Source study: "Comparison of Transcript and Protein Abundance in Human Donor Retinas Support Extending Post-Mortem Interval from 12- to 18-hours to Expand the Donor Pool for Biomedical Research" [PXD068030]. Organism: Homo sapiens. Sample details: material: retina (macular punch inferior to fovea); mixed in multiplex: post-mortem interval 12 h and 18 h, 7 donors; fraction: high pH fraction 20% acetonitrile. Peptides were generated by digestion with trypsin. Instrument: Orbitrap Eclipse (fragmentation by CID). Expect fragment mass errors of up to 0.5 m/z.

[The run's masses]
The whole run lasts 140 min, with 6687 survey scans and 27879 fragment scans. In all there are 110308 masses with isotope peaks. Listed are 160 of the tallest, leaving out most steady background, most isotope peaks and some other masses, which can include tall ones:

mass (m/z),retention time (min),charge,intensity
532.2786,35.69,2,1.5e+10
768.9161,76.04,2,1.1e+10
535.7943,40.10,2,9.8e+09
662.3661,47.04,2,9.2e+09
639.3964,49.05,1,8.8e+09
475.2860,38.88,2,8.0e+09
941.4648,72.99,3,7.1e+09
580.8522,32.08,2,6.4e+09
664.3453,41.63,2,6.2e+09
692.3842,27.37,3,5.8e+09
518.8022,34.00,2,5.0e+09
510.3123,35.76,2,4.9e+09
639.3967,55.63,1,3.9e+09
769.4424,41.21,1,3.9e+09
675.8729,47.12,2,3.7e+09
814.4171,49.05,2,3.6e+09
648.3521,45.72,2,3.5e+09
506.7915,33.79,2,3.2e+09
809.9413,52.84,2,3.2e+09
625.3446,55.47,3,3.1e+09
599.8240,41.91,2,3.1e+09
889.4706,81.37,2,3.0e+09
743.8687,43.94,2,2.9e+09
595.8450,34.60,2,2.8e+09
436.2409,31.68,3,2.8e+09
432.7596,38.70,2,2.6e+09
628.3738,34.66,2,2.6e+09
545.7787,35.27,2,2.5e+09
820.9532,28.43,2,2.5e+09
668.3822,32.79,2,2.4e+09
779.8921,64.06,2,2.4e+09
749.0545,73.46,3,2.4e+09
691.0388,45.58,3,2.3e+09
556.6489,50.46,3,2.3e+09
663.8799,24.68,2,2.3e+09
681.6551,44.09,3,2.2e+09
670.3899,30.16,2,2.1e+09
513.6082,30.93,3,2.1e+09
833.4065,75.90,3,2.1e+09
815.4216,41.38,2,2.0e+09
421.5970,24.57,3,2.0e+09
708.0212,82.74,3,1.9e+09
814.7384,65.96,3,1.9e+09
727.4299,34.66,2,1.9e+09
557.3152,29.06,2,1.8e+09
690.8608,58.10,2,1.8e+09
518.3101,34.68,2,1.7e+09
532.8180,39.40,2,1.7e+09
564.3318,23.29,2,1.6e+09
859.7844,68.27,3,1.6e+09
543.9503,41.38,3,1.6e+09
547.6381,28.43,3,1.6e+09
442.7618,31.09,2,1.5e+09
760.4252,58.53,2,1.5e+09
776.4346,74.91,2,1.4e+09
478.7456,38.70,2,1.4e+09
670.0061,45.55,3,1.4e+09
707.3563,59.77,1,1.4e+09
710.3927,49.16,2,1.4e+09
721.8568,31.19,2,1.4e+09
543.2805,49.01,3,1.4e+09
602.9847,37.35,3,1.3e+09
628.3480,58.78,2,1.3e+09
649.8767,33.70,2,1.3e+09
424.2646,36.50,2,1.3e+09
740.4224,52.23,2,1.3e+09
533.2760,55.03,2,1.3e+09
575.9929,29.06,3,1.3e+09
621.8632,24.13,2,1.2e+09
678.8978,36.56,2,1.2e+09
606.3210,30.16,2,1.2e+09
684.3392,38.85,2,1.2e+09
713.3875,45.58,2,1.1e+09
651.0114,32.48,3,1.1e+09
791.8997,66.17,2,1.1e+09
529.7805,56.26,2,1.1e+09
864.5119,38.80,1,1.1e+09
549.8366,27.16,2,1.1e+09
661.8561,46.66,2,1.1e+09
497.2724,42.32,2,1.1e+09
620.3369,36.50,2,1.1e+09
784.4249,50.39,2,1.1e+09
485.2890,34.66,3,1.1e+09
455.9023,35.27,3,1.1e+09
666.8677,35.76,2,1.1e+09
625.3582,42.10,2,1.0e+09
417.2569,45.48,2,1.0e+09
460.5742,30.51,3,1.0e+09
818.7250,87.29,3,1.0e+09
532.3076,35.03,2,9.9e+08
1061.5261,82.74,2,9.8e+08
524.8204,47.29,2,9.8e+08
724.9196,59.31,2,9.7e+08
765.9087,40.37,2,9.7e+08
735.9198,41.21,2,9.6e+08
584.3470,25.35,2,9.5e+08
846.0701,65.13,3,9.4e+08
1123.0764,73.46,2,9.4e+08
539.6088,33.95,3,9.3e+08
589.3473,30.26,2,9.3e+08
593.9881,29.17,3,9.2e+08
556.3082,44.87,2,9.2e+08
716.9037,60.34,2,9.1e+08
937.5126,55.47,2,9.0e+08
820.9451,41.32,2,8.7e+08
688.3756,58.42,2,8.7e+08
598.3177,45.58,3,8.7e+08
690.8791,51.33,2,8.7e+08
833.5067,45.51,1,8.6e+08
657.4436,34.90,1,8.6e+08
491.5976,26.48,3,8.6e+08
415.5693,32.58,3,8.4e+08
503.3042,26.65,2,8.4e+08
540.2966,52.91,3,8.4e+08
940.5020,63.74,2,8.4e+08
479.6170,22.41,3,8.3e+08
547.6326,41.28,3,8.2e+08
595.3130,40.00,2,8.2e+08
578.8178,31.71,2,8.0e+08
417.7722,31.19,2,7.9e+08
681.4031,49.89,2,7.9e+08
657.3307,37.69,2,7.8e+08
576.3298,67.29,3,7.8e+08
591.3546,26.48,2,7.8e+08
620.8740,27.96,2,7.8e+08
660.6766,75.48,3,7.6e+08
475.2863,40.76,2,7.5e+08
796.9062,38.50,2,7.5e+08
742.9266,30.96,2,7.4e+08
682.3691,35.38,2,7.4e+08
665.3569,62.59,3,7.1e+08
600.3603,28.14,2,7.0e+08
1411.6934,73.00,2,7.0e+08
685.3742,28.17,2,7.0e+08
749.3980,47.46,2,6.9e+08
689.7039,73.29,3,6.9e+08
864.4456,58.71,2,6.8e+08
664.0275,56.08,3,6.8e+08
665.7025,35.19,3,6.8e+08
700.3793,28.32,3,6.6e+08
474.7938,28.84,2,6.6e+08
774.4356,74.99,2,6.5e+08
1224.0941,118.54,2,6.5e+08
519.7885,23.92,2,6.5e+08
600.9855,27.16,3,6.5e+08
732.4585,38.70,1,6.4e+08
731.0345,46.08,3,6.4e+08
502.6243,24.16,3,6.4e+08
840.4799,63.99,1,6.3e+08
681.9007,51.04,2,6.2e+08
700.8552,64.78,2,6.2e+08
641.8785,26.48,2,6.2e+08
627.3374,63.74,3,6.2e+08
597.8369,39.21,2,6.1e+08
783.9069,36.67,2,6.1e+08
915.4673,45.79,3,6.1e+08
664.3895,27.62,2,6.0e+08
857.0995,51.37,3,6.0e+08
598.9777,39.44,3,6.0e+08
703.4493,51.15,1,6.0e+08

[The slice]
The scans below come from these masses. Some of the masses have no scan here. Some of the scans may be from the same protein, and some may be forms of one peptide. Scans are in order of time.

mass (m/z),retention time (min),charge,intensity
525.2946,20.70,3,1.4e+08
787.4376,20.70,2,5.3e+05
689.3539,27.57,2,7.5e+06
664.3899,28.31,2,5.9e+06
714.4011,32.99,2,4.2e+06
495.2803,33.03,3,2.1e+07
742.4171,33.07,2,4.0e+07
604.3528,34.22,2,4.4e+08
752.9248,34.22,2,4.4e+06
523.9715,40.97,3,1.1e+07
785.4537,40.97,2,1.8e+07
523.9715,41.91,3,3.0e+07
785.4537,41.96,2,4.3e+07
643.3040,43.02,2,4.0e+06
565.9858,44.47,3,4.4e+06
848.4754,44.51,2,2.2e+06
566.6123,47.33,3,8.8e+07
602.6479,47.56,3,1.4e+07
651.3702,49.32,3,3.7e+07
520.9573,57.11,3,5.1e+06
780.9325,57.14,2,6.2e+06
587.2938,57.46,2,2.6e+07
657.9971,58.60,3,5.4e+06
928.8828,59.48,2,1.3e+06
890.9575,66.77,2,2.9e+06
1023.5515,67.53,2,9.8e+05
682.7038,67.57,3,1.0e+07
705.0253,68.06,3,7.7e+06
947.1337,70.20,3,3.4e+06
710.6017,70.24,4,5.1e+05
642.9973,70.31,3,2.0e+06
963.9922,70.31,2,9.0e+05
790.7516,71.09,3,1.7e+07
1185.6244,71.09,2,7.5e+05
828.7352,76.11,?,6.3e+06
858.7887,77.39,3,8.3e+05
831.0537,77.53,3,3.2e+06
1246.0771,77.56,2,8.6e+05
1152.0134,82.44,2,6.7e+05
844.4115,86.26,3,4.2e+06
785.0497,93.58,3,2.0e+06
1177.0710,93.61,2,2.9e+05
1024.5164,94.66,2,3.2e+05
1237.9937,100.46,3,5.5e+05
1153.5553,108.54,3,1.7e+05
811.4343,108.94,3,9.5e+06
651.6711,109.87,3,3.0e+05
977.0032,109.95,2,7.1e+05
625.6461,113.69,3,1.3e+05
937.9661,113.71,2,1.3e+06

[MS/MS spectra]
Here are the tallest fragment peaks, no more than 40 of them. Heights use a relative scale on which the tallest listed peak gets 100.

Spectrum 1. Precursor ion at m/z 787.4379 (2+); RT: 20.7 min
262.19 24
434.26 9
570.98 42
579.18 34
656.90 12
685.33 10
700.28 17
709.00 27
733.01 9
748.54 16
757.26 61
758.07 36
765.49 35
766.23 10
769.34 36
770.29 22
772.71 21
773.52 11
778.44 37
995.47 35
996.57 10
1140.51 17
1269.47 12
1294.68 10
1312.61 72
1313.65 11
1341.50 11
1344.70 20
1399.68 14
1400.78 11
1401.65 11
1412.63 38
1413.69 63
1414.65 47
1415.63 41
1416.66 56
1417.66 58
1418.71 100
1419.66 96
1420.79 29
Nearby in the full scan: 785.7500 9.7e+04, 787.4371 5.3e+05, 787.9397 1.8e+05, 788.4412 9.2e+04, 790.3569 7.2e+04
Proposed peptide: (+304.21)-EK(+304.21)ETSESR [fairly high]
Protein: Band 4.1-like protein 2 (EPB41L2, O43491)
Fragment assignments: 262.19 [y2], 434.26 [b1], 570.98 [y7 2+], 579.18 [y5], 656.90 [b6 2+], 700.28 [b7 2+], 778.44 [precursor-H2O 2+], 995.47 [b3], 996.57 [b3 iso1], 1140.51 [y7], 1294.68 [b6-H2O], 1312.61 [b6], 1313.65 [b6 iso1], 1399.68 [b7], 1400.78 [b7 iso1]

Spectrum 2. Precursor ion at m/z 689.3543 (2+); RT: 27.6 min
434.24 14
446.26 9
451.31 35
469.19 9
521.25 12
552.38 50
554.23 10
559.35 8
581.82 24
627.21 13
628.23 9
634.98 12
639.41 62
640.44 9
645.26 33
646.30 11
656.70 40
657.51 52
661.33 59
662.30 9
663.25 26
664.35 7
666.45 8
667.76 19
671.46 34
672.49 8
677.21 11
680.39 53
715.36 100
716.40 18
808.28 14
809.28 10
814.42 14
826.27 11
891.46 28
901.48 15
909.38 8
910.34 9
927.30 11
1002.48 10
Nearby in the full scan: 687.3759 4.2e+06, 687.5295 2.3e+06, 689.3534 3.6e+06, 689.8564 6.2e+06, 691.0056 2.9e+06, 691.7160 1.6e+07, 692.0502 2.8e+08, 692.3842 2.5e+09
Proposed peptide: NTC(+57.02)TSVYTK(+304.21) [high]
Protein: DNA-dependent protein kinase catalytic subunit (PRKDC, P78527)
Fragment assignments: 434.24 [y1-NH3], 451.31 [y1], 552.38 [y2], 581.82 [y7 2+], 663.25 [b6], 664.35 [b6 iso1], 680.39 [precursor-H2O 2+], 715.36 [y3], 716.40 [y3 iso1], 808.28 [b7-H2O], 814.42 [y4], 826.27 [b7], 901.48 [y5], 909.38 [b8-H2O], 910.34 [b8-NH3], 927.30 [b8], 1002.48 [y6]

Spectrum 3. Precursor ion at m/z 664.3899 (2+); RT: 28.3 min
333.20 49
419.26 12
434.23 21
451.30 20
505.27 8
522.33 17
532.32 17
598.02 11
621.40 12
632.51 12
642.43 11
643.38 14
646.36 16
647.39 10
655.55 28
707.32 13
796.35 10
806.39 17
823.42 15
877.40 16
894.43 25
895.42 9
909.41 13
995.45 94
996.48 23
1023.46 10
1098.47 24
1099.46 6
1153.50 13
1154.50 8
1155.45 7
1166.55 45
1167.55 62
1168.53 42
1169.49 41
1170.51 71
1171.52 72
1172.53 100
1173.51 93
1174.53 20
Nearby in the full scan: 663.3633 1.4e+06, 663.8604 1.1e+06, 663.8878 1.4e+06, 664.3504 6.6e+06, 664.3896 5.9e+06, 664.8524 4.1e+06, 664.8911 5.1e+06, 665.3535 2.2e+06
Proposed peptide: (+304.21)-EGSEVAK(+304.21) [medium]; or (+304.21)-EATEAAK(+304.21) [very low]
Another sequence also explains some of the peaks.
Protein: Vacuolar protein sorting-associated protein 53 homolog (VPS53, Q5VIR6), if the peptide is right
Fragment assignments under the best match: 419.26 [y5 2+], 434.23 [b1], 451.30 [y1], 505.27 [y2-NH3], 522.33 [y2], 621.40 [y3], 655.55 [precursor-H2O 2+], 707.32 [b4], 806.39 [b5], 877.40 [b6], 894.43 [y6], 895.42 [y6 iso1]

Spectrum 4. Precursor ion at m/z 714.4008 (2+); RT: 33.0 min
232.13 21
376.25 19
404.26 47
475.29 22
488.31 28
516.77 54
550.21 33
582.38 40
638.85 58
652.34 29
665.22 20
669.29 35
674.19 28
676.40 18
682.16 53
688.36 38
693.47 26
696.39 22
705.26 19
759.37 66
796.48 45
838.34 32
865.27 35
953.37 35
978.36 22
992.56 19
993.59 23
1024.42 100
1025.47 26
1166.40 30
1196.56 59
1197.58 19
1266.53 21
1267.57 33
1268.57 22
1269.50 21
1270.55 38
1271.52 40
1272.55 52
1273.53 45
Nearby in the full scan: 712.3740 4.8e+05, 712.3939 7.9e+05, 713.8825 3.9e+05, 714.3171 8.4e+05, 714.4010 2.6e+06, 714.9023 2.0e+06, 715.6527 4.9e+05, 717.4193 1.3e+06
Proposed peptide: (+304.21)-VAGGVAPAGPDGR [fairly high]
Protein: Kelch repeat and BTB domain-containing protein 11 (KBTBD11, O94819)
Fragment assignments: 232.13 [y2], 376.25 [a1], 404.26 [b1], 475.29 [b2], 669.29 [y7], 688.36 [b5], 705.26 [precursor-H2O 2+], 759.37 [b6], 953.37 [y11], 1024.42 [y12], 1025.47 [y12 iso1], 1196.56 [b11], 1197.58 [b11 iso1]

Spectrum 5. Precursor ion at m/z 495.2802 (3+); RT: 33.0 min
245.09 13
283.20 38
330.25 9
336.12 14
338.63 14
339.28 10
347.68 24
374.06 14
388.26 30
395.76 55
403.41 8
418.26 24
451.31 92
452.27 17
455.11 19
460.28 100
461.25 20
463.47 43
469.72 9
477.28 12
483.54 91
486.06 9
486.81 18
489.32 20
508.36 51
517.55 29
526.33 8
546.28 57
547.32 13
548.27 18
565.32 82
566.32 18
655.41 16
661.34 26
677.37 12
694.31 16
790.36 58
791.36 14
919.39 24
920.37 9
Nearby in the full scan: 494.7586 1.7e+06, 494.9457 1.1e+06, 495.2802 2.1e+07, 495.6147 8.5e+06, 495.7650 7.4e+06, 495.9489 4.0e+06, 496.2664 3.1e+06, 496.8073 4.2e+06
Proposed peptide: (+304.21)-IQDEENK(+304.21) [high]
Protein: ERO1-like protein alpha (ERO1A, Q96HE7)
Fragment assignments: 283.20 [y2 2+], 347.68 [y3 2+], 395.76 [b4 2+], 418.26 [b1], 451.31 [y1], 452.27 [y1 iso1], 460.28 [b5 2+], 469.72 [y5 2+], 489.32 [precursor-H2O 3+], 508.36 [b6-H2O 2+], 517.55 [b6 2+], 546.28 [b2], 548.27 [y2-NH3], 565.32 [y2], 566.32 [y2 iso1], 661.34 [b3], 677.37 [y3-NH3], 694.31 [y3], 790.36 [b4], 791.36 [b4 iso1], 919.39 [b5], 920.37 [b5 iso1]

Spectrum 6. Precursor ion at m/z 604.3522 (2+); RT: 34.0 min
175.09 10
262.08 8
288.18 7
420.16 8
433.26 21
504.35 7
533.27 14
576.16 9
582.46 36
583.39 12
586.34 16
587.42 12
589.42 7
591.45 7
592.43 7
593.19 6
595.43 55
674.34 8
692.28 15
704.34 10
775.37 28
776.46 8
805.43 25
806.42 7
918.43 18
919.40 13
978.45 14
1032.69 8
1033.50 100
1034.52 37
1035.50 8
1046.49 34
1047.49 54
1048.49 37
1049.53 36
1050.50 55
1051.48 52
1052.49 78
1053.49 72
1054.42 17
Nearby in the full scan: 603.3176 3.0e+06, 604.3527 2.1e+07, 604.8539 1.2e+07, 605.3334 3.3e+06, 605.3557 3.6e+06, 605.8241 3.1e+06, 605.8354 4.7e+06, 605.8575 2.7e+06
Proposed peptide: (+304.21)-QASTLIDR [high]
Protein: Band 4.1-like protein 2 (EPB41L2, O43491)
Fragment assignments: 175.09 [y1], 433.26 [b1], 504.35 [b2], 591.45 [b3], 595.43 [precursor-H2O 2+], 674.34 [b4-H2O], 692.28 [b4], 704.34 [y6], 775.37 [y7], 776.46 [y7 iso1], 805.43 [b5], 806.42 [b5 iso1], 918.43 [b6], 919.40 [b6 iso1], 1033.50 [b7], 1034.52 [b7 iso1]

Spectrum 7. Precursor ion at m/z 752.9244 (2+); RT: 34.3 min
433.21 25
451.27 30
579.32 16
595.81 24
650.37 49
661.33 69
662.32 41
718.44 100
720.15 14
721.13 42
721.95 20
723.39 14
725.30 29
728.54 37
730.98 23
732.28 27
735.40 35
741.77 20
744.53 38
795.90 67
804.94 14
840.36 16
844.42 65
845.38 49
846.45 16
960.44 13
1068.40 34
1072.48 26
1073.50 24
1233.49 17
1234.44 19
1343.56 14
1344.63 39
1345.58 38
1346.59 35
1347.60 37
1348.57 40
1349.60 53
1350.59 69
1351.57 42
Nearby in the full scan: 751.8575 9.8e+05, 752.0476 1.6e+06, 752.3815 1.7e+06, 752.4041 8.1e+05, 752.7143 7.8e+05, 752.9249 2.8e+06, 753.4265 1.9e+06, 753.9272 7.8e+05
Proposed peptide: (+304.21)-QLDAQQTQLR [fairly high]
Protein: DNA excision repair protein ERCC-5 (ERCC5, P28715)
Fragment assignments: 433.21 [b1], 661.33 [b3], 732.28 [b4], 844.42 [y7], 1072.48 [y9]

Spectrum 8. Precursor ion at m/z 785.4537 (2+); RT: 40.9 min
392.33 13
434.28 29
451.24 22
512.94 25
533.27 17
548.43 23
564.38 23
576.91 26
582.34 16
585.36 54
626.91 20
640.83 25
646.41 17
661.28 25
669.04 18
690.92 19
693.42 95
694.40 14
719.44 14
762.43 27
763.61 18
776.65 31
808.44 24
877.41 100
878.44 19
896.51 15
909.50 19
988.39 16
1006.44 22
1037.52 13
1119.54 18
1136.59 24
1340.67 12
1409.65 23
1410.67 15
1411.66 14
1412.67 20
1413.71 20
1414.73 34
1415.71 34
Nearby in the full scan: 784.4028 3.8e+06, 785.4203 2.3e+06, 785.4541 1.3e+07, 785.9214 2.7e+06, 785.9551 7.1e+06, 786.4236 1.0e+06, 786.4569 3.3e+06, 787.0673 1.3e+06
Proposed peptide: (+304.21)-EVQTN(+0.98)ELK(+304.21) [high]
Protein: Band 4.1-like protein 2 (EPB41L2, O43491)
Fragment assignments: 434.28 [b1], 451.24 [y1], 533.27 [b2], 564.38 [y2], 661.28 [b3], 693.42 [y3], 694.40 [y3 iso1], 762.43 [b4], 776.65 [precursor-H2O 2+], 808.44 [y4], 877.41 [b5], 878.44 [b5 iso1], 909.50 [y5], 988.39 [b6-H2O], 1006.44 [b6], 1037.52 [y6], 1119.54 [b7], 1136.59 [y7]

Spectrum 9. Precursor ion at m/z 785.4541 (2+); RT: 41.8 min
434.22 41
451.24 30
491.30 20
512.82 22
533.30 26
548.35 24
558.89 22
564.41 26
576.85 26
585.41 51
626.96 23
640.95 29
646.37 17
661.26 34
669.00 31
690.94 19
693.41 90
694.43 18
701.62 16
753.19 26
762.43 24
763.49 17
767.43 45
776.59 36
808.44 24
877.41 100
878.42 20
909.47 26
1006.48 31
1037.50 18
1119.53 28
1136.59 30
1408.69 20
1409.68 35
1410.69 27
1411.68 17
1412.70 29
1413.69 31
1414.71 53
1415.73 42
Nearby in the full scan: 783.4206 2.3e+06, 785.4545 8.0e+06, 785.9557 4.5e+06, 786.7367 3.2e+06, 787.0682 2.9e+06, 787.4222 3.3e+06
Same precursor as scan 8. Shared peaks include that scan's b7, y1, y2, y3, y4, y5, y6 and y7.
Proposed peptide: (+304.21)-EVQTN(+0.98)ELK(+304.21) [high]
Protein: Band 4.1-like protein 2 (EPB41L2, O43491)
Fragment assignments: 434.22 [b1], 451.24 [y1], 533.30 [b2], 564.41 [y2], 661.26 [b3], 693.41 [y3], 694.43 [y3 iso1], 762.43 [b4], 776.59 [precursor-H2O 2+], 808.44 [y4], 877.41 [b5], 878.42 [b5 iso1], 909.47 [y5], 1006.48 [b6], 1037.50 [y6], 1119.53 [b7], 1136.59 [y7]

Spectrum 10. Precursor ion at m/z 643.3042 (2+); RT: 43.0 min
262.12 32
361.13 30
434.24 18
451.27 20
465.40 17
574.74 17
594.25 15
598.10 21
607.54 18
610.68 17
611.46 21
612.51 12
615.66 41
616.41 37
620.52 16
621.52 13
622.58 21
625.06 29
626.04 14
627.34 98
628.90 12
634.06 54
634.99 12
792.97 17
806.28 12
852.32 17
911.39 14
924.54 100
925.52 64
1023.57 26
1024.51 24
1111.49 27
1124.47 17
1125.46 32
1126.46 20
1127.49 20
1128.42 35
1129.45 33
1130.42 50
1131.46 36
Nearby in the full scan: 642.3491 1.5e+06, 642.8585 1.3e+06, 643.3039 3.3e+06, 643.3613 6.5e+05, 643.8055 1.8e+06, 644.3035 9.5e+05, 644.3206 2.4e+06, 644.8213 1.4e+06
Proposed peptide: (+304.21)-EWC(+57.02)MAER [low]
Protein: Vacuolar protein sorting-associated protein 53 homolog (VPS53, Q5VIR6), if the peptide is right
Fragment assignments: 434.24 [b1], 620.52 [b2], 634.06 [precursor-H2O 2+], 852.32 [y6], 911.39 [b4], 1111.49 [b6]

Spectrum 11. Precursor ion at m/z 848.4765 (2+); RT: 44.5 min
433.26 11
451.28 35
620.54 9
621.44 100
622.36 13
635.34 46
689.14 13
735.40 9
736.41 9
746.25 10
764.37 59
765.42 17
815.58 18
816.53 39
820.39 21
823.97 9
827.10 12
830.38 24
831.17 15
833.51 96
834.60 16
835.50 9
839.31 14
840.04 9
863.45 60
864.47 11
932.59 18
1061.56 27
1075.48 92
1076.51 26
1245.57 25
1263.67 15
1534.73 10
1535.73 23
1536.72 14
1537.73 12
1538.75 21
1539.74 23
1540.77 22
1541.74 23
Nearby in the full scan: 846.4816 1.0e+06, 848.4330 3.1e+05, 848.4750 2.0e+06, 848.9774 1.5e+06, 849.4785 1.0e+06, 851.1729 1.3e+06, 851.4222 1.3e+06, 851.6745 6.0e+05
Proposed peptide: (+304.21)-QSDEVPDGIK(+304.21) [high]
Protein: ERO1-like protein alpha (ERO1A, Q96HE7)
Fragment assignments: 433.26 [b1], 451.28 [y1], 621.44 [y3], 622.36 [y3 iso1], 635.34 [b3], 736.41 [y4], 746.25 [b4-H2O], 764.37 [b4], 765.42 [b4 iso1], 815.58 [y5-H2O], 833.51 [y5], 834.60 [y5 iso1], 839.31 [precursor-H2O 2+], 863.45 [b5], 864.47 [b5 iso1], 932.59 [y6], 1061.56 [y7], 1075.48 [b7], 1076.51 [b7 iso1], 1245.57 [b9], 1263.67 [y9]

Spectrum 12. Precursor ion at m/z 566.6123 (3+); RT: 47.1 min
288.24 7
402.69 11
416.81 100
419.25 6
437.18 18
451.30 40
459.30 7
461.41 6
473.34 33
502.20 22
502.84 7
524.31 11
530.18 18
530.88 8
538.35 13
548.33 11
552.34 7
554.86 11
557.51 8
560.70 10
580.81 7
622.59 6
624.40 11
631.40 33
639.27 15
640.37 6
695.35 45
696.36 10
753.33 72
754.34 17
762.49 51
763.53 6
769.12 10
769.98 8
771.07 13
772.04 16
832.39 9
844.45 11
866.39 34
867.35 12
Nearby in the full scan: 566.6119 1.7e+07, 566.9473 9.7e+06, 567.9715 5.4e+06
Proposed peptide: (+304.21)-NFEHLNSDFDR [high]
Protein: NADP-dependent malic enzyme (ME1, P48163)
Fragment assignments: 416.81 [b4 2+], 419.25 [b1], 437.18 [y3], 473.34 [b5 2+], 502.20 [y8 2+], 530.18 [b6 2+], 538.35 [a2], 548.33 [b2-H2O], 552.34 [y4], 560.70 [precursor-H2O 3+], 631.40 [b8 2+], 639.27 [y5], 695.35 [b3], 696.36 [b3 iso1], 753.33 [y6], 754.34 [y6 iso1], 762.49 [b10 2+], 832.39 [b4], 866.39 [y7], 867.35 [y7 iso1]

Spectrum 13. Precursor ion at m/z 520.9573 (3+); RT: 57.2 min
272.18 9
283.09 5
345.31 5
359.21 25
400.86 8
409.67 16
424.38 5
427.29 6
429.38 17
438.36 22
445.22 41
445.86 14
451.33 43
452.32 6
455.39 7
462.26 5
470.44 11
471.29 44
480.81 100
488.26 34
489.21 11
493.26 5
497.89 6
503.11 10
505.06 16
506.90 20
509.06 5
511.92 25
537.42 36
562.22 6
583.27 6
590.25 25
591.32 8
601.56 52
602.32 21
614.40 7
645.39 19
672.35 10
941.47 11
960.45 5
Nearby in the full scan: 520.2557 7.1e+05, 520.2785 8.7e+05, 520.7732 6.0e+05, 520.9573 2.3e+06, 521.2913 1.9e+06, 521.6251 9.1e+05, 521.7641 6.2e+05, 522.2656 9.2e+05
Proposed peptide: (+304.21)-EALAEAALESPR [high]
Protein: Na(+)/H(+) exchange regulatory cofactor NHE-RF1 (NHERF1, O14745)
Fragment assignments: 272.18 [y2], 359.21 [y3], 445.22 [b6 2+], 480.81 [b7 2+], 488.26 [y4], 489.21 [y4 iso1], 537.42 [b8 2+], 583.27 [y5-H2O], 601.56 [b9 2+ or y5], 645.39 [b10 2+], 672.35 [y6], 960.45 [b7]

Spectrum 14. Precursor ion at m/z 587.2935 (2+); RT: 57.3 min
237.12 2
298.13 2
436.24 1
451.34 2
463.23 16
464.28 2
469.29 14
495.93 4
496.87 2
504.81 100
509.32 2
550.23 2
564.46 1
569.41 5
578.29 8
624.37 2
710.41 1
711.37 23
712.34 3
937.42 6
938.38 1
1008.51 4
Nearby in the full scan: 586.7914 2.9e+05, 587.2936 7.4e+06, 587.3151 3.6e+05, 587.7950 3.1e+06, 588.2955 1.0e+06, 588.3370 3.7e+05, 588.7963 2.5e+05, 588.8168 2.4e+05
Proposed peptide: (+304.21)-MSTSPEAF [high]
Protein: DNA-dependent protein kinase catalytic subunit (PRKDC, P78527)
Fragment assignments: 237.12 [y2], 436.24 [b1], 463.23 [y4], 464.28 [y4 iso1], 550.23 [y5], 578.29 [precursor-H2O 2+], 624.37 [b3], 711.37 [b4], 712.34 [b4 iso1], 937.42 [b6], 938.38 [b6 iso1], 1008.51 [b7]

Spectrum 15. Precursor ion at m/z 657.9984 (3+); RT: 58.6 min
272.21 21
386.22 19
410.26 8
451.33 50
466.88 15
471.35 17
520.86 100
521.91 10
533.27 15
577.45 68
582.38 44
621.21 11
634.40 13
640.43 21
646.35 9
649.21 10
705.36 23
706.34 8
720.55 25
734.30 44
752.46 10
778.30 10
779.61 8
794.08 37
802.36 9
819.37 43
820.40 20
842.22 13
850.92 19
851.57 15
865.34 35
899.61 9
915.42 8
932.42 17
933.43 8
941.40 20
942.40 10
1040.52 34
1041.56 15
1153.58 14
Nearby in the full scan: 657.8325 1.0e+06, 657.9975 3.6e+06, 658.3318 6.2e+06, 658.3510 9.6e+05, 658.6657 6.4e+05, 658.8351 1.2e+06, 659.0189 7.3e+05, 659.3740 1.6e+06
Proposed peptide: (+304.21)-QETDYVLNN(+0.98)GFNPR [low]
Protein: 1-phosphatidylinositol 4,5-bisphosphate phosphodiesterase delta-3 (PLCD3, Q8N3E9), if the peptide is right
Fragment assignments: 272.21 [y2], 386.22 [y3], 410.26 [y7 2+], 466.88 [y8 2+], 471.35 [b5 2+], 520.86 [b6 2+], 533.27 [y4], 577.45 [b7 2+], 634.40 [b8 2+], 646.35 [b3-NH3 or y11-H2O 2+], 705.36 [y6], 706.34 [y6 iso1], 720.55 [b10 2+], 778.30 [b4], 794.08 [b11 2+], 802.36 [y7-NH3], 819.37 [y7], 820.40 [y7 iso1], 850.92 [b12 2+], 899.61 [b13 2+], 915.42 [y8-NH3], 932.42 [y8], 933.43 [y8 iso1], 941.40 [b5], 942.40 [b5 iso1], 1040.52 [b6], 1041.56 [b6 iso1], 1153.58 [b7]

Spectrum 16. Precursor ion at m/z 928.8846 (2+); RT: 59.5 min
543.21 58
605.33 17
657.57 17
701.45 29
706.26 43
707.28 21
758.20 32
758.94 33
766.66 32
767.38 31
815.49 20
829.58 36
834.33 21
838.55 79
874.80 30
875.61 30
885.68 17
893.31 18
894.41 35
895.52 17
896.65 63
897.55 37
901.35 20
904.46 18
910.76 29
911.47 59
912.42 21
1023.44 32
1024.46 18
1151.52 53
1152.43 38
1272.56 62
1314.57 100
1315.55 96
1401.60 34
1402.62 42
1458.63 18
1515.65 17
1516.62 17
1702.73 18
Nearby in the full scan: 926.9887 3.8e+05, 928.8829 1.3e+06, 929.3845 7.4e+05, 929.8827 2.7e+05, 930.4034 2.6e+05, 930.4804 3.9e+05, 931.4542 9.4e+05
Proposed peptide: (+304.21)-NWC(+57.02)EEQYSGGC(+57.02)Y [high]
Protein: Amine oxidase [flavin-containing] B (MAOB, P27338) (or a close relative)
Fragment assignments: 543.21 [y5], 605.33 [b2], 706.26 [y6], 707.28 [y6 iso1], 834.33 [y7], 894.41 [b4], 895.52 [b4 iso1], 1023.44 [b5], 1024.46 [b5 iso1], 1151.52 [b6], 1152.43 [b6 iso1], 1314.57 [b7], 1315.55 [b7 iso1], 1401.60 [b8], 1458.63 [b9], 1515.65 [b10], 1516.62 [b10 iso1]

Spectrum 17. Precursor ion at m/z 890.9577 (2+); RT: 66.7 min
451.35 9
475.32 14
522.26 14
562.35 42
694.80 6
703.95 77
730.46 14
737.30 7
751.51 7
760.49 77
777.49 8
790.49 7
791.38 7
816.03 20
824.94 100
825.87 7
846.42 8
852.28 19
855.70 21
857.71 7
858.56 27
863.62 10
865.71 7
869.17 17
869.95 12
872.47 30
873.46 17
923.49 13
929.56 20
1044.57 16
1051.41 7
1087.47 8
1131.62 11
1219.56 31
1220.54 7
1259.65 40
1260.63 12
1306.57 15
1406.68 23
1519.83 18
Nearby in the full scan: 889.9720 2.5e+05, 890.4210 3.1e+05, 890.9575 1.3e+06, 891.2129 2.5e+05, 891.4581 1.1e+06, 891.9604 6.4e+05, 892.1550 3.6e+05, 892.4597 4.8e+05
Proposed peptide: (+304.21)-GLSPAQADSQFLEN [high]
Protein: Band 4.1-like protein 2 (EPB41L2, O43491)
Fragment assignments: 475.32 [b2], 522.26 [y4], 562.35 [b3], 730.46 [b5], 737.30 [y6], 852.28 [y7], 858.56 [b6], 923.49 [y8], 929.56 [b7], 1044.57 [b8], 1051.41 [y9], 1131.62 [b9], 1219.56 [y11], 1220.54 [y11 iso1], 1259.65 [b10], 1260.63 [b10 iso1], 1306.57 [y12], 1406.68 [b11], 1519.83 [b12]

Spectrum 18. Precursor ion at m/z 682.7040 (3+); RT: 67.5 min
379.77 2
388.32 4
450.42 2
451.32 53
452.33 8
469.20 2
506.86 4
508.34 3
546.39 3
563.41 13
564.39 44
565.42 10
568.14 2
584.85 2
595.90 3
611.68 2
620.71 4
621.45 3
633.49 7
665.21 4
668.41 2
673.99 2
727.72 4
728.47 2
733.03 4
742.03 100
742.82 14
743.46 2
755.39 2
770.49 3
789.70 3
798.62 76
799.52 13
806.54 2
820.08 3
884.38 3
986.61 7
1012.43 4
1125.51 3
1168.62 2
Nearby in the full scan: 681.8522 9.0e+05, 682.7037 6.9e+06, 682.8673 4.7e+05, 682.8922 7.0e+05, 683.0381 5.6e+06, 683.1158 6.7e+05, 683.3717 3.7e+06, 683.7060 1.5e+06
Proposed peptide: (+304.21)-DM(+15.99)TSEQLDEILK(+304.21) [high]
Protein: Sodium/potassium-transporting ATPase subunit alpha-2 (ATP1A2, P50993)
Fragment assignments: 451.32 [y1], 452.33 [y1 iso1], 506.86 [b6 2+], 546.39 [y2-H2O], 563.41 [b7 2+], 564.39 [y2], 565.42 [y2 iso1], 620.71 [b8 2+], 668.41 [b3], 742.03 [b10 2+], 755.39 [b4], 798.62 [b11 2+], 806.54 [y4], 884.38 [b5], 1012.43 [b6], 1125.51 [b7]

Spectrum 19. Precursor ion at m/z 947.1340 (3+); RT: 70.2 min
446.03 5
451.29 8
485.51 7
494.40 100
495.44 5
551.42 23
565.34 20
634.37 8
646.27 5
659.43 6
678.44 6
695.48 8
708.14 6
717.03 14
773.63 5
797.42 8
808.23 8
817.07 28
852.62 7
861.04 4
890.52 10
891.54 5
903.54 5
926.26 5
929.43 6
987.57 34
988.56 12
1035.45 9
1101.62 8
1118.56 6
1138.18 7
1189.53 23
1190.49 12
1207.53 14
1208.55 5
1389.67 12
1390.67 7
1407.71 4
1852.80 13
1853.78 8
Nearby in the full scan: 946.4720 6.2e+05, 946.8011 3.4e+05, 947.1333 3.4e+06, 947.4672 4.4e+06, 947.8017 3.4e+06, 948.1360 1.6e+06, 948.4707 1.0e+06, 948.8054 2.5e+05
Proposed peptide: (+304.21)-SLEYC(+47.98)STASIDSENPPDLNK(+304.21) [fairly high]
Protein: DNA-dependent protein kinase catalytic subunit (PRKDC, P78527)
Fragment assignments: 446.03 [y5 2+], 451.29 [y1], 494.40 [y6 2+], 551.42 [y7 2+], 565.34 [y2], 634.37 [b3], 659.43 [y9 2+], 678.44 [y3], 695.48 [b10-H2O 2+], 717.03 [y10 2+], 773.63 [y11 2+], 797.42 [b4], 808.23 [y12-H2O 2+ or y12-NH3 2+], 817.07 [y12 2+], 852.62 [y13 2+], 861.04 [b13-H2O 2+], 890.52 [y5], 891.54 [y5 iso1], 987.57 [y6], 988.56 [y6 iso1], 1035.45 [b6], 1101.62 [y7], 1118.56 [b7-H2O], 1138.18 [b18 2+], 1189.53 [b8-H2O], 1190.49 [b8-H2O iso1], 1207.53 [b8], 1208.55 [b8 iso1], 1389.67 [b10-H2O], 1390.67 [b10-H2O iso1], 1407.71 [b10], 1852.80 [b14], 1853.78 [b14 iso1]

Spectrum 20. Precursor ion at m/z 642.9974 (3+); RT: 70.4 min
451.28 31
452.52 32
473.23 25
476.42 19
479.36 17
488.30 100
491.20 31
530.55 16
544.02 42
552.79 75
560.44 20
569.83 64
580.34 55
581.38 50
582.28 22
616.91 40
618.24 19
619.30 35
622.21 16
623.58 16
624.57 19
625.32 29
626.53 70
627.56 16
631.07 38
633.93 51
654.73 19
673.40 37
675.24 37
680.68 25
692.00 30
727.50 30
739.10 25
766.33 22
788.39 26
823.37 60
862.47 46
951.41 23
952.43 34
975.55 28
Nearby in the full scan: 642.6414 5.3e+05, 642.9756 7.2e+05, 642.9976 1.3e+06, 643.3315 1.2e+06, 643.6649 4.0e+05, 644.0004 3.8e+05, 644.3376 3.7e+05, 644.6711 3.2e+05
Proposed peptide: (+304.21)-LLSEDIEGFQDSNR [high]
Protein: Hephaestin (HEPH, Q9BQS7)
Fragment assignments: 473.23 [y4-H2O], 491.20 [y4], 544.02 [b7-H2O 2+], 552.79 [b7 2+], 619.30 [y5], 766.33 [y6], 823.37 [y7], 862.47 [b5], 952.43 [y8], 975.55 [b6]

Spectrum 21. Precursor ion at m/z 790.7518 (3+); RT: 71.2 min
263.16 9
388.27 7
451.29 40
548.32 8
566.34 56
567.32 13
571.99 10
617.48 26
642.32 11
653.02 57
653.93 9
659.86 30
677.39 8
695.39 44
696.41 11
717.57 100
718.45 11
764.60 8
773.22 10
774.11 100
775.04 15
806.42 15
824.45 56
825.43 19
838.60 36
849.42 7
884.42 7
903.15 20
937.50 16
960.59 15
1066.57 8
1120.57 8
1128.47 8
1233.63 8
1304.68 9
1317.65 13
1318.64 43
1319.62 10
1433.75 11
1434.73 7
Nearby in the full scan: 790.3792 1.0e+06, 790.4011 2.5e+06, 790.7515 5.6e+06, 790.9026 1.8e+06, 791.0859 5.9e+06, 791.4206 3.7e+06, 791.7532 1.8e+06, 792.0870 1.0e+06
Proposed peptide: (+304.21)-ALSSEPAC(+57.02)LAEIEEDK(+304.21) [high]
Protein: DNA-dependent protein kinase catalytic subunit (PRKDC, P78527)
Fragment assignments: 451.29 [y1], 566.34 [y2], 567.32 [y2 iso1], 617.48 [b9 2+], 653.02 [b10 2+], 677.39 [y3-H2O], 695.39 [y3], 696.41 [y3 iso1], 717.57 [b11 2+], 774.11 [b12 2+], 806.42 [y4-H2O], 824.45 [y4], 825.43 [y4 iso1], 838.60 [b13 2+], 903.15 [b14 2+], 937.50 [y5], 960.59 [b7 or b15 2+], 1066.57 [y6], 1233.63 [b9], 1304.68 [b10], 1433.75 [b11], 1434.73 [b11 iso1]

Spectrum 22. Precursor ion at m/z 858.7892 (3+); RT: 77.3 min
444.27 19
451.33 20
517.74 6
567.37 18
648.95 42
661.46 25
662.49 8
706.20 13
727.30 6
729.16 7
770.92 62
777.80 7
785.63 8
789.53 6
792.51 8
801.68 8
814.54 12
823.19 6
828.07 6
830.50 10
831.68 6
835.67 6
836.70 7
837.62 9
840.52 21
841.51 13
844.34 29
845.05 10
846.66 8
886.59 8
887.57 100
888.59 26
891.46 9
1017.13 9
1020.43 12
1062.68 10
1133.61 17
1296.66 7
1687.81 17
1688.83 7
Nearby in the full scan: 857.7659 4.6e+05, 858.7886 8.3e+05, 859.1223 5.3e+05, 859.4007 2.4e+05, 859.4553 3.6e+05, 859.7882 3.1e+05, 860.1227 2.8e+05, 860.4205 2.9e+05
Proposed peptide: (+304.21)-QETEVELYN(+0.98)EFPEPIK(+304.21) [high]
Protein: Ras-related protein Rab-7a (RAB7A, P51149)
Fragment assignments: 444.27 [y5 2+], 451.33 [y1], 517.74 [y6 2+], 567.37 [b7 2+], 648.95 [b8 2+], 661.46 [y3], 662.49 [y3 iso1], 706.20 [b9 2+], 770.92 [b10 2+], 777.80 [y10 2+], 792.51 [b4], 835.67 [b11-H2O 2+], 844.34 [b11 2+], 887.57 [y5], 888.59 [y5 iso1], 891.46 [b5], 1020.43 [b6], 1062.68 [b15 2+ or y15-H2O 2+], 1133.61 [b7], 1296.66 [b8], 1687.81 [b11], 1688.83 [b11 iso1]

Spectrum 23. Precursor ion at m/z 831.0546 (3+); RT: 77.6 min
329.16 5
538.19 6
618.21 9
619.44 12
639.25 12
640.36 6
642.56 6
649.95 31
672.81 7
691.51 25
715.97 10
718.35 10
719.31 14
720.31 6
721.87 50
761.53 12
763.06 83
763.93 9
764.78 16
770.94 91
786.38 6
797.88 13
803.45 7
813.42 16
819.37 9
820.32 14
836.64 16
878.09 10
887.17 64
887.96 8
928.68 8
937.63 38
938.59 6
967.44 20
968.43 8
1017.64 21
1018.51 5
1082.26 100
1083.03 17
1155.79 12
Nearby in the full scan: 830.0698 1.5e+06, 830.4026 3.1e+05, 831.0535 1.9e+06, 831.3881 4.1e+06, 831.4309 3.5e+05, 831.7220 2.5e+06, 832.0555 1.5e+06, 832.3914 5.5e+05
Proposed peptide: (+304.21)-NEGIDLTHNPEFTTC(+57.02)EFY [high]
Protein: Lysine--tRNA ligase (KARS1, Q15046)
Fragment assignments: 329.16 [y2], 618.21 [y4], 649.95 [b9 2+], 718.35 [b4], 719.31 [y5], 720.31 [y5 iso1], 763.06 [b11 2+], 820.32 [y6], 836.64 [b12 2+], 878.09 [b13-H2O 2+], 887.17 [b13 2+], 937.63 [b14 2+], 967.44 [y7], 968.43 [y7 iso1], 1017.64 [b15 2+], 1082.26 [b16 2+], 1155.79 [b17 2+]

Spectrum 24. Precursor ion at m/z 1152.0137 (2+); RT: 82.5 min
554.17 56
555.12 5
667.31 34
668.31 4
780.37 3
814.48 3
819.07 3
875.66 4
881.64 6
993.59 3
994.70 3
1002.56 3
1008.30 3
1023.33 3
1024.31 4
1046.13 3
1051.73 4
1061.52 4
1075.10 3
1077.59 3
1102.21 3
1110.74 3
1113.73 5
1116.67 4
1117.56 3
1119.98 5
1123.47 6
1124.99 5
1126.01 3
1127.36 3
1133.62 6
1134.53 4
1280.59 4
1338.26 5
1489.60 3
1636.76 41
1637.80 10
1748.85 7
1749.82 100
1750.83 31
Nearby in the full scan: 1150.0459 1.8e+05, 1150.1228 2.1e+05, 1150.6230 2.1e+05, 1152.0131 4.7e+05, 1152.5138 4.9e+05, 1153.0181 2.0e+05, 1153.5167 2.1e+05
Proposed peptide: (+304.21)-SQMYSTDYDQILPDC(+57.02)Y [fairly high]
Protein: NADP-dependent malic enzyme (ME1, P48163)
Fragment assignments: 554.17 [y4], 555.12 [y4 iso1], 667.31 [y5], 668.31 [y5 iso1], 780.37 [y6], 814.48 [b4], 1002.56 [b6], 1023.33 [y8], 1117.56 [b7], 1280.59 [b8], 1489.60 [y12], 1636.76 [b11], 1637.80 [b11 iso1], 1749.82 [b12], 1750.83 [b12 iso1]

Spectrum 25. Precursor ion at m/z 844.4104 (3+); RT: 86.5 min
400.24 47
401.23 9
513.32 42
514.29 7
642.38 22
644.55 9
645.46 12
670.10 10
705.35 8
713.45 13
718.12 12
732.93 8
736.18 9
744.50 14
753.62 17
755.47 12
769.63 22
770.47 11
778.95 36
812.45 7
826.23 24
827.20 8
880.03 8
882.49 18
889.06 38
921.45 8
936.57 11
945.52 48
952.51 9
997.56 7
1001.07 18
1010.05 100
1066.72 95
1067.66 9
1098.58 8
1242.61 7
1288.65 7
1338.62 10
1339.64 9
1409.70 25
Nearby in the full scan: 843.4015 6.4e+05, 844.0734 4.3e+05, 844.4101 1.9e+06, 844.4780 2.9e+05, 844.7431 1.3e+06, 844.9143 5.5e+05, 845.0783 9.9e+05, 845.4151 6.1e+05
Proposed peptide: (+304.21)-SFTEIDTGDDEDFLELPGAR [fairly high]
Protein: Potassium voltage-gated channel subfamily B member 2 (KCNB2, Q92953)
Fragment assignments: 400.24 [y4], 401.23 [y4 iso1], 513.32 [y5], 514.29 [y5 iso1], 642.38 [y6], 755.47 [y7], 880.03 [b13-H2O 2+], 882.49 [b5], 889.06 [b13 2+], 936.57 [b14-H2O 2+], 945.52 [b14 2+], 997.56 [b6], 1001.07 [b15-H2O 2+], 1010.05 [b15 2+], 1066.72 [b16 2+], 1098.58 [b7], 1242.61 [a9]

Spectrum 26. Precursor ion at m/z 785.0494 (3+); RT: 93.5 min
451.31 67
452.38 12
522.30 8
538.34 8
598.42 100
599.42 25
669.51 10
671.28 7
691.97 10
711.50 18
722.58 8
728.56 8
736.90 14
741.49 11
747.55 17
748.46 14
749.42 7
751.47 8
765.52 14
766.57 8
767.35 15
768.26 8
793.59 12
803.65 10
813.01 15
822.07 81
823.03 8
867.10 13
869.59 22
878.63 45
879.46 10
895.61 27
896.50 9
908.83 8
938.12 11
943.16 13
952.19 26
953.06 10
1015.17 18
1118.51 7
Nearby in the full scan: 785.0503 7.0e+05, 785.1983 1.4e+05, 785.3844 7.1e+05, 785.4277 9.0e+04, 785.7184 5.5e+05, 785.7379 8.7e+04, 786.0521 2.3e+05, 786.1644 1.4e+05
Proposed peptide: (+42.01)-AGPGPGPGDPDEQYDFLFK(+304.21) [fairly high]
Protein: Ras-related protein Rab-43 (RAB43, Q86YS6)
Fragment assignments: 451.31 [y1], 452.38 [y1 iso1], 598.42 [y2], 599.42 [y2 iso1], 711.50 [y3], 803.65 [y10 2+], 813.01 [b16-H2O 2+], 822.07 [b16 2+], 869.59 [b17-H2O 2+], 878.63 [b17 2+], 938.12 [y13 2+], 943.16 [b18-H2O 2+], 952.19 [b18 2+], 1015.17 [y15 2+], 1118.51 [y6-H2O]

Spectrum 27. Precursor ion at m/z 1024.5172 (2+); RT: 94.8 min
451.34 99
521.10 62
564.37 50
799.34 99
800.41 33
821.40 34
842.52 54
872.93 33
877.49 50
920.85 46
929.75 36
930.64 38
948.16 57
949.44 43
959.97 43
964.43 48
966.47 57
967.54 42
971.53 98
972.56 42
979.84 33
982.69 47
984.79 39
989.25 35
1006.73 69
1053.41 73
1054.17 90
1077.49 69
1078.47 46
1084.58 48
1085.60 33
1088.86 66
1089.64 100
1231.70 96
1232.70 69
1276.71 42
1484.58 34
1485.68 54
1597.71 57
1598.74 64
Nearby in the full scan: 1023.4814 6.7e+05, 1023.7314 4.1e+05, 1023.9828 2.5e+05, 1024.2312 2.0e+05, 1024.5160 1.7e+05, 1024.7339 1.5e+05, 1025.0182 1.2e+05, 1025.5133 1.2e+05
Proposed peptide: (+42.01)-M(+15.99)NPESSIFIEDYLK(+304.21) [high]
Protein: Apolipoprotein L2 (APOL2, Q9BQE5)
Fragment assignments: 451.34 [y1], 564.37 [y2], 799.34 [b7-H2O], 800.41 [b7-H2O iso1], 842.52 [y4], 872.93 [y12 2+], 964.43 [b8], 971.53 [y5], 972.56 [y5 iso1], 1077.49 [b9], 1078.47 [b9 iso1], 1084.58 [y6], 1085.60 [y6 iso1], 1231.70 [y7], 1232.70 [y7 iso1], 1484.58 [b12], 1597.71 [b13], 1598.74 [b13 iso1]

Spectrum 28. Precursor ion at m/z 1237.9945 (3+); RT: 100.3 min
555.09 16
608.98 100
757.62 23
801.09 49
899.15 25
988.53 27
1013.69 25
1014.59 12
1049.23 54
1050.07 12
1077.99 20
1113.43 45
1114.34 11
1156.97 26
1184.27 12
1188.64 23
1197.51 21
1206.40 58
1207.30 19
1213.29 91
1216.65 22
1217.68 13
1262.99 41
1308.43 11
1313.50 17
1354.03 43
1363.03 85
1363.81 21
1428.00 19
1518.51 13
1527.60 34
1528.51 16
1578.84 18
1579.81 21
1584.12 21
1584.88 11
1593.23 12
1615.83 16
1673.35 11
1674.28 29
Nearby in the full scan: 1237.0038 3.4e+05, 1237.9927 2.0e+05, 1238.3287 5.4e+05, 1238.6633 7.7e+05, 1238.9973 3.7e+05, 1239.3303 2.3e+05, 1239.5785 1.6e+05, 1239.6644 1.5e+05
Proposed peptide: (+304.21)-VVEREEAVPEASPVTQAGASVITVETVIQENVG [fairly high]
Protein: Band 4.1-like protein 2 (EPB41L2, O43491)
Fragment assignments: 608.98 [b8 2+], 757.62 [b11 2+], 801.09 [b12 2+], 988.53 [y9], 1013.69 [b16 2+], 1049.23 [b17 2+], 1077.99 [b18 2+], 1113.43 [b19 2+], 1156.97 [b20 2+], 1188.64 [y11], 1206.40 [b21 2+], 1216.65 [b8], 1217.68 [b8 iso1], 1262.99 [b22 2+], 1313.50 [b23 2+], 1354.03 [b24-H2O 2+], 1363.03 [b24 2+], 1518.51 [b27-H2O 2+], 1527.60 [b27 2+], 1584.12 [b28 2+], 1615.83 [y16]

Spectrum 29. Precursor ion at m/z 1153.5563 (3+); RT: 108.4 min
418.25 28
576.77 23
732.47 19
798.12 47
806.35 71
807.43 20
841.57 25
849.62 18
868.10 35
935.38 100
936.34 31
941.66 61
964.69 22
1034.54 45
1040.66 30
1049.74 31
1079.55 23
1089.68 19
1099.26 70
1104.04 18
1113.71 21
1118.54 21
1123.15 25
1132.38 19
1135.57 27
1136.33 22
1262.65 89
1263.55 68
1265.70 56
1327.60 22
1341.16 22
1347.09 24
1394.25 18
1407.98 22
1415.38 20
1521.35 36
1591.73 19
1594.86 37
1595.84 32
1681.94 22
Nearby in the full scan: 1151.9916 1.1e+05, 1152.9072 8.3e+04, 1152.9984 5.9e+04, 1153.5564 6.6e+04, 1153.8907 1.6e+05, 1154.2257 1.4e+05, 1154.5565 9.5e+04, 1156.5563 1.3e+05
Proposed peptide: (+304.21)-GTM(+15.99)SLQDVLTDLSAESEVLDVEC(+57.02)EVQDR [fairly high]
Protein: Diacylglycerol lipase-beta (DAGLB, Q8NCG7)
Fragment assignments: 418.25 [y3], 798.12 [b12 2+], 806.35 [y6], 807.43 [y6 iso1], 841.57 [b13 2+], 868.10 [b14-H2O 2+], 935.38 [y7], 936.34 [y7 iso1], 941.66 [b15 2+], 1034.54 [y8], 1040.66 [b17-H2O 2+], 1049.74 [b17 2+], 1099.26 [b18 2+], 1135.57 [b8-NH3], 1262.65 [y10 or b21 2+], 1265.70 [b9], 1327.60 [b22 2+], 1521.35 [b25 2+], 1594.86 [b12], 1595.84 [b12 iso1], 1681.94 [b13]

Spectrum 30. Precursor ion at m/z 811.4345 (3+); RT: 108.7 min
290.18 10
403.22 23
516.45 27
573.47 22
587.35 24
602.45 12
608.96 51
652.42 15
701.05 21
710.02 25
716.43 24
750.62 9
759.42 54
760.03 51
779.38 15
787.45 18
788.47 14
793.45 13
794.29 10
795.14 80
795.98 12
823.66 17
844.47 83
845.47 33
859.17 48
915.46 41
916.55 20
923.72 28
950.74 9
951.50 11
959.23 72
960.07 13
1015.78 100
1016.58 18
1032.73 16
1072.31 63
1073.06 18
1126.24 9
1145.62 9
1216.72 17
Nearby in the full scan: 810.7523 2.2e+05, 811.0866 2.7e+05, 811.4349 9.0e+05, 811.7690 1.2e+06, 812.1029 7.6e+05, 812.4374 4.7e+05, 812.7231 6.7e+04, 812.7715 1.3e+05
Proposed peptide: (+304.21)-ALINADELASDVAGAEALLDR at M+1 [medium]
Protein: Spectrin alpha chain, non-erythrocytic 1 (SPTAN1, Q13813), if the peptide is right
Fragment assignments: 290.18 [y2], 403.22 [y3], 516.45 [y4 or b7 2+], 587.35 [y5], 602.45 [b3], 608.96 [y12 2+], 701.05 [y14 2+], 716.43 [y6 or b4], 787.45 [y7], 844.47 [y8], 845.47 [y8 iso1], 915.46 [y9], 916.55 [y9 iso1], 1216.72 [y12]

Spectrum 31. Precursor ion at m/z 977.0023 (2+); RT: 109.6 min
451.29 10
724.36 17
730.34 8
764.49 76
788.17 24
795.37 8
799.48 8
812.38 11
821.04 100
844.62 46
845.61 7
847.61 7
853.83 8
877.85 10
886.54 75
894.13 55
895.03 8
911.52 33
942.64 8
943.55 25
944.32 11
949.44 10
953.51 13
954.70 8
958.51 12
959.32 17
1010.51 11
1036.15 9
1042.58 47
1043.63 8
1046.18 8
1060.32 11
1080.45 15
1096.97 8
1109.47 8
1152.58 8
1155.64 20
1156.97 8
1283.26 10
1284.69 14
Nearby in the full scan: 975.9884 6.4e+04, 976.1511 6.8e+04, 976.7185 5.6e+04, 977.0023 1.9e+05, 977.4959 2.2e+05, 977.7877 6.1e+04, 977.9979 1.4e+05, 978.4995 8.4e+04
Proposed peptide: (+304.21)-DNNPVVVLENELMY [fairly high]
Protein: Pyruvate dehydrogenase E1 component subunit beta, mitochondrial (PDHB, P11177)
Fragment assignments: 844.62 [b5], 845.61 [b5 iso1], 911.52 [y7], 943.55 [b6], 1010.51 [y8], 1042.58 [b7], 1043.63 [b7 iso1], 1109.47 [y9], 1155.64 [b8], 1284.69 [b9]

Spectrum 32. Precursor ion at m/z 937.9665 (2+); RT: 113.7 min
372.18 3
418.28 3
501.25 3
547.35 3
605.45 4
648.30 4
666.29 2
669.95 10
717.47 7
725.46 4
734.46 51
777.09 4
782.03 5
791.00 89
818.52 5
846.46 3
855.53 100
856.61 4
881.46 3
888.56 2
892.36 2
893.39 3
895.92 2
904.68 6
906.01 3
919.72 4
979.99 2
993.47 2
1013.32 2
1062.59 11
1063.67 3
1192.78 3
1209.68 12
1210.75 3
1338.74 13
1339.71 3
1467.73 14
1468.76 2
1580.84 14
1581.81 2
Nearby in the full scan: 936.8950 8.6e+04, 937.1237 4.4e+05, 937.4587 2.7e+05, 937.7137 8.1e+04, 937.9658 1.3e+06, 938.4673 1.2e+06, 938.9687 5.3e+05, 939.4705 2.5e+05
Proposed peptide: (+304.21)-LEGLTDEFEELEF [high]
Protein: Acidic leucine-rich nuclear phosphoprotein 32 family member A (ANP32A, P39687)
Fragment assignments: 418.28 [b1], 547.35 [b2], 648.30 [y5-H2O], 666.29 [y5], 717.47 [b4], 818.52 [b5], 1062.59 [b7], 1063.67 [b7 iso1], 1209.68 [b8], 1210.75 [b8 iso1], 1338.74 [b9], 1339.71 [b9 iso1], 1467.73 [b10], 1468.76 [b10 iso1], 1580.84 [b11], 1581.81 [b11 iso1]

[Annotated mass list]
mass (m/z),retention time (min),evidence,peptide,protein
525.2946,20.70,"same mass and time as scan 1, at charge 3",(+304.21)-EK(+304.21)ETSESR,EPB41L2
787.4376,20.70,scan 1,(+304.21)-EK(+304.21)ETSESR,EPB41L2
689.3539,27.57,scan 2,NTC(+57.02)TSVYTK(+304.21),PRKDC
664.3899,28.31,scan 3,(+304.21)-EGSEVAK(+304.21) (uncertain),"VPS53, if the peptide is right"
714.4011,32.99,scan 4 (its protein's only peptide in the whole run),(+304.21)-VAGGVAPAGPDGR,KBTBD11 (rests on one peptide)
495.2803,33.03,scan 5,(+304.21)-IQDEENK(+304.21),ERO1A
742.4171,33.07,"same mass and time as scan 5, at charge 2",(+304.21)-IQDEENK(+304.21),ERO1A
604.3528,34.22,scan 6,(+304.21)-QASTLIDR,EPB41L2
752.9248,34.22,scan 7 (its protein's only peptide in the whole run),(+304.21)-QLDAQQTQLR,ERCC5 (rests on one peptide)
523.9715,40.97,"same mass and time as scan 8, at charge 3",(+304.21)-EVQTN(+0.98)ELK(+304.21),EPB41L2
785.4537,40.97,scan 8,(+304.21)-EVQTN(+0.98)ELK(+304.21),EPB41L2
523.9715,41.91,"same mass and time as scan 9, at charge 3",(+304.21)-EVQTN(+0.98)ELK(+304.21),EPB41L2
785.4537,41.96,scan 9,(+304.21)-EVQTN(+0.98)ELK(+304.21),EPB41L2
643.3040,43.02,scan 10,(+304.21)-EWC(+57.02)MAER (only a guess),"VPS53, if the peptide is right"
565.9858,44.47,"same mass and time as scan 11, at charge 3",(+304.21)-QSDEVPDGIK(+304.21),ERO1A
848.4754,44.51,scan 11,(+304.21)-QSDEVPDGIK(+304.21),ERO1A
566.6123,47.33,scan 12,(+304.21)-NFEHLNSDFDR,ME1
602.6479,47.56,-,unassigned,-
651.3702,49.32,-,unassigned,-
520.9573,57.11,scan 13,(+304.21)-EALAEAALESPR,NHERF1
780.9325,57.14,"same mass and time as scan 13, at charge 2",(+304.21)-EALAEAALESPR,NHERF1
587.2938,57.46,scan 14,(+304.21)-MSTSPEAF,PRKDC
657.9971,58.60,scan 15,(+304.21)-QETDYVLNN(+0.98)GFNPR (only a guess),"PLCD3, if the peptide is right"
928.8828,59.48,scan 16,(+304.21)-NWC(+57.02)EEQYSGGC(+57.02)Y,MAOB (or a close relative)
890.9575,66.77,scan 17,(+304.21)-GLSPAQADSQFLEN,EPB41L2
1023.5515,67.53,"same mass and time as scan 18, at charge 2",(+304.21)-DM(+15.99)TSEQLDEILK(+304.21),ATP1A2
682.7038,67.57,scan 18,(+304.21)-DM(+15.99)TSEQLDEILK(+304.21),ATP1A2
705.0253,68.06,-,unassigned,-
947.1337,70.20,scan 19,(+304.21)-SLEYC(+47.98)STASIDSENPPDLNK(+304.21),PRKDC
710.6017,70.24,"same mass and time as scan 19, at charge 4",(+304.21)-SLEYC(+47.98)STASIDSENPPDLNK(+304.21),PRKDC
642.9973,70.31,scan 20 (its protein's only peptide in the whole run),(+304.21)-LLSEDIEGFQDSNR,HEPH (rests on one peptide)
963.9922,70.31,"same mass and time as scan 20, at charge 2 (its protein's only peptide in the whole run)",(+304.21)-LLSEDIEGFQDSNR,HEPH (rests on one peptide)
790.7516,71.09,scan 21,(+304.21)-ALSSEPAC(+57.02)LAEIEEDK(+304.21),PRKDC
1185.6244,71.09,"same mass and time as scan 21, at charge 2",(+304.21)-ALSSEPAC(+57.02)LAEIEEDK(+304.21),PRKDC
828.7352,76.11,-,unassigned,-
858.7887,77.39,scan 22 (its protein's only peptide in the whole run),(+304.21)-QETEVELYN(+0.98)EFPEPIK(+304.21),RAB7A (rests on one peptide)
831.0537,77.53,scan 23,(+304.21)-NEGIDLTHNPEFTTC(+57.02)EFY,KARS1
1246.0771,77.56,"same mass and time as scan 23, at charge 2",(+304.21)-NEGIDLTHNPEFTTC(+57.02)EFY,KARS1
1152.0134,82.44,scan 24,(+304.21)-SQMYSTDYDQILPDC(+57.02)Y,ME1
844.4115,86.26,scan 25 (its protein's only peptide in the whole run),(+304.21)-SFTEIDTGDDEDFLELPGAR,KCNB2 (rests on one peptide)
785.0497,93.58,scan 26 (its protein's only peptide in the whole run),(+42.01)-AGPGPGPGDPDEQYDFLFK(+304.21),RAB43 (rests on one peptide)
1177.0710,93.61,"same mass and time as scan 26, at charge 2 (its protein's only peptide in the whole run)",(+42.01)-AGPGPGPGDPDEQYDFLFK(+304.21),RAB43 (rests on one peptide)
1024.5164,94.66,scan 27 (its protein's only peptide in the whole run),(+42.01)-M(+15.99)NPESSIFIEDYLK(+304.21),APOL2 (rests on one peptide)
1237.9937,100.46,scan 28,(+304.21)-VVEREEAVPEASPVTQAGASVITVETVIQENVG,EPB41L2
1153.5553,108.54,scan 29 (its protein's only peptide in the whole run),(+304.21)-GTM(+15.99)SLQDVLTDLSAESEVLDVEC(+57.02)EVQDR,DAGLB (rests on one peptide)
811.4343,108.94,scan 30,(+304.21)-ALINADELASDVAGAEALLDR at M+1 (uncertain),"SPTAN1, if the peptide is right"
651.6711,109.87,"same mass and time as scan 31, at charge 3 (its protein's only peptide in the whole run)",(+304.21)-DNNPVVVLENELMY,PDHB (rests on one peptide)
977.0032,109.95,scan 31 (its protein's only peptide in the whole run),(+304.21)-DNNPVVVLENELMY,PDHB (rests on one peptide)
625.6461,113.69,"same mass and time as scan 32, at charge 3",(+304.21)-LEGLTDEFEELEF,ANP32A
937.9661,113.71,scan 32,(+304.21)-LEGLTDEFEELEF,ANP32A

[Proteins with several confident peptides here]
- Scans 1, 6, 8, 9, 17 and 28: 5 peptides of Band 4.1-like protein 2 (EPB41L2, O43491). These scans cover residues 65-72, 196-203, 384-397, 527-534 and 787-819 of its 1005 residues.
- Scans 2, 14, 19 and 21: 4 peptides of DNA-dependent protein kinase catalytic subunit (PRKDC, P78527). These scans cover residues 109-117, 3010-3029, 3340-3355 and 3890-3897 of its 4128 residues.
- Scans 5 and 11: 2 peptides of ERO1-like protein alpha (ERO1A, Q96HE7). These scans cover residues 105-114 and 335-341 of its 468 residues.
- Scans 12 and 24: 2 peptides of NADP-dependent malic enzyme (ME1, P48163). These scans cover residues 61-71 and 542-557 of its 572 residues.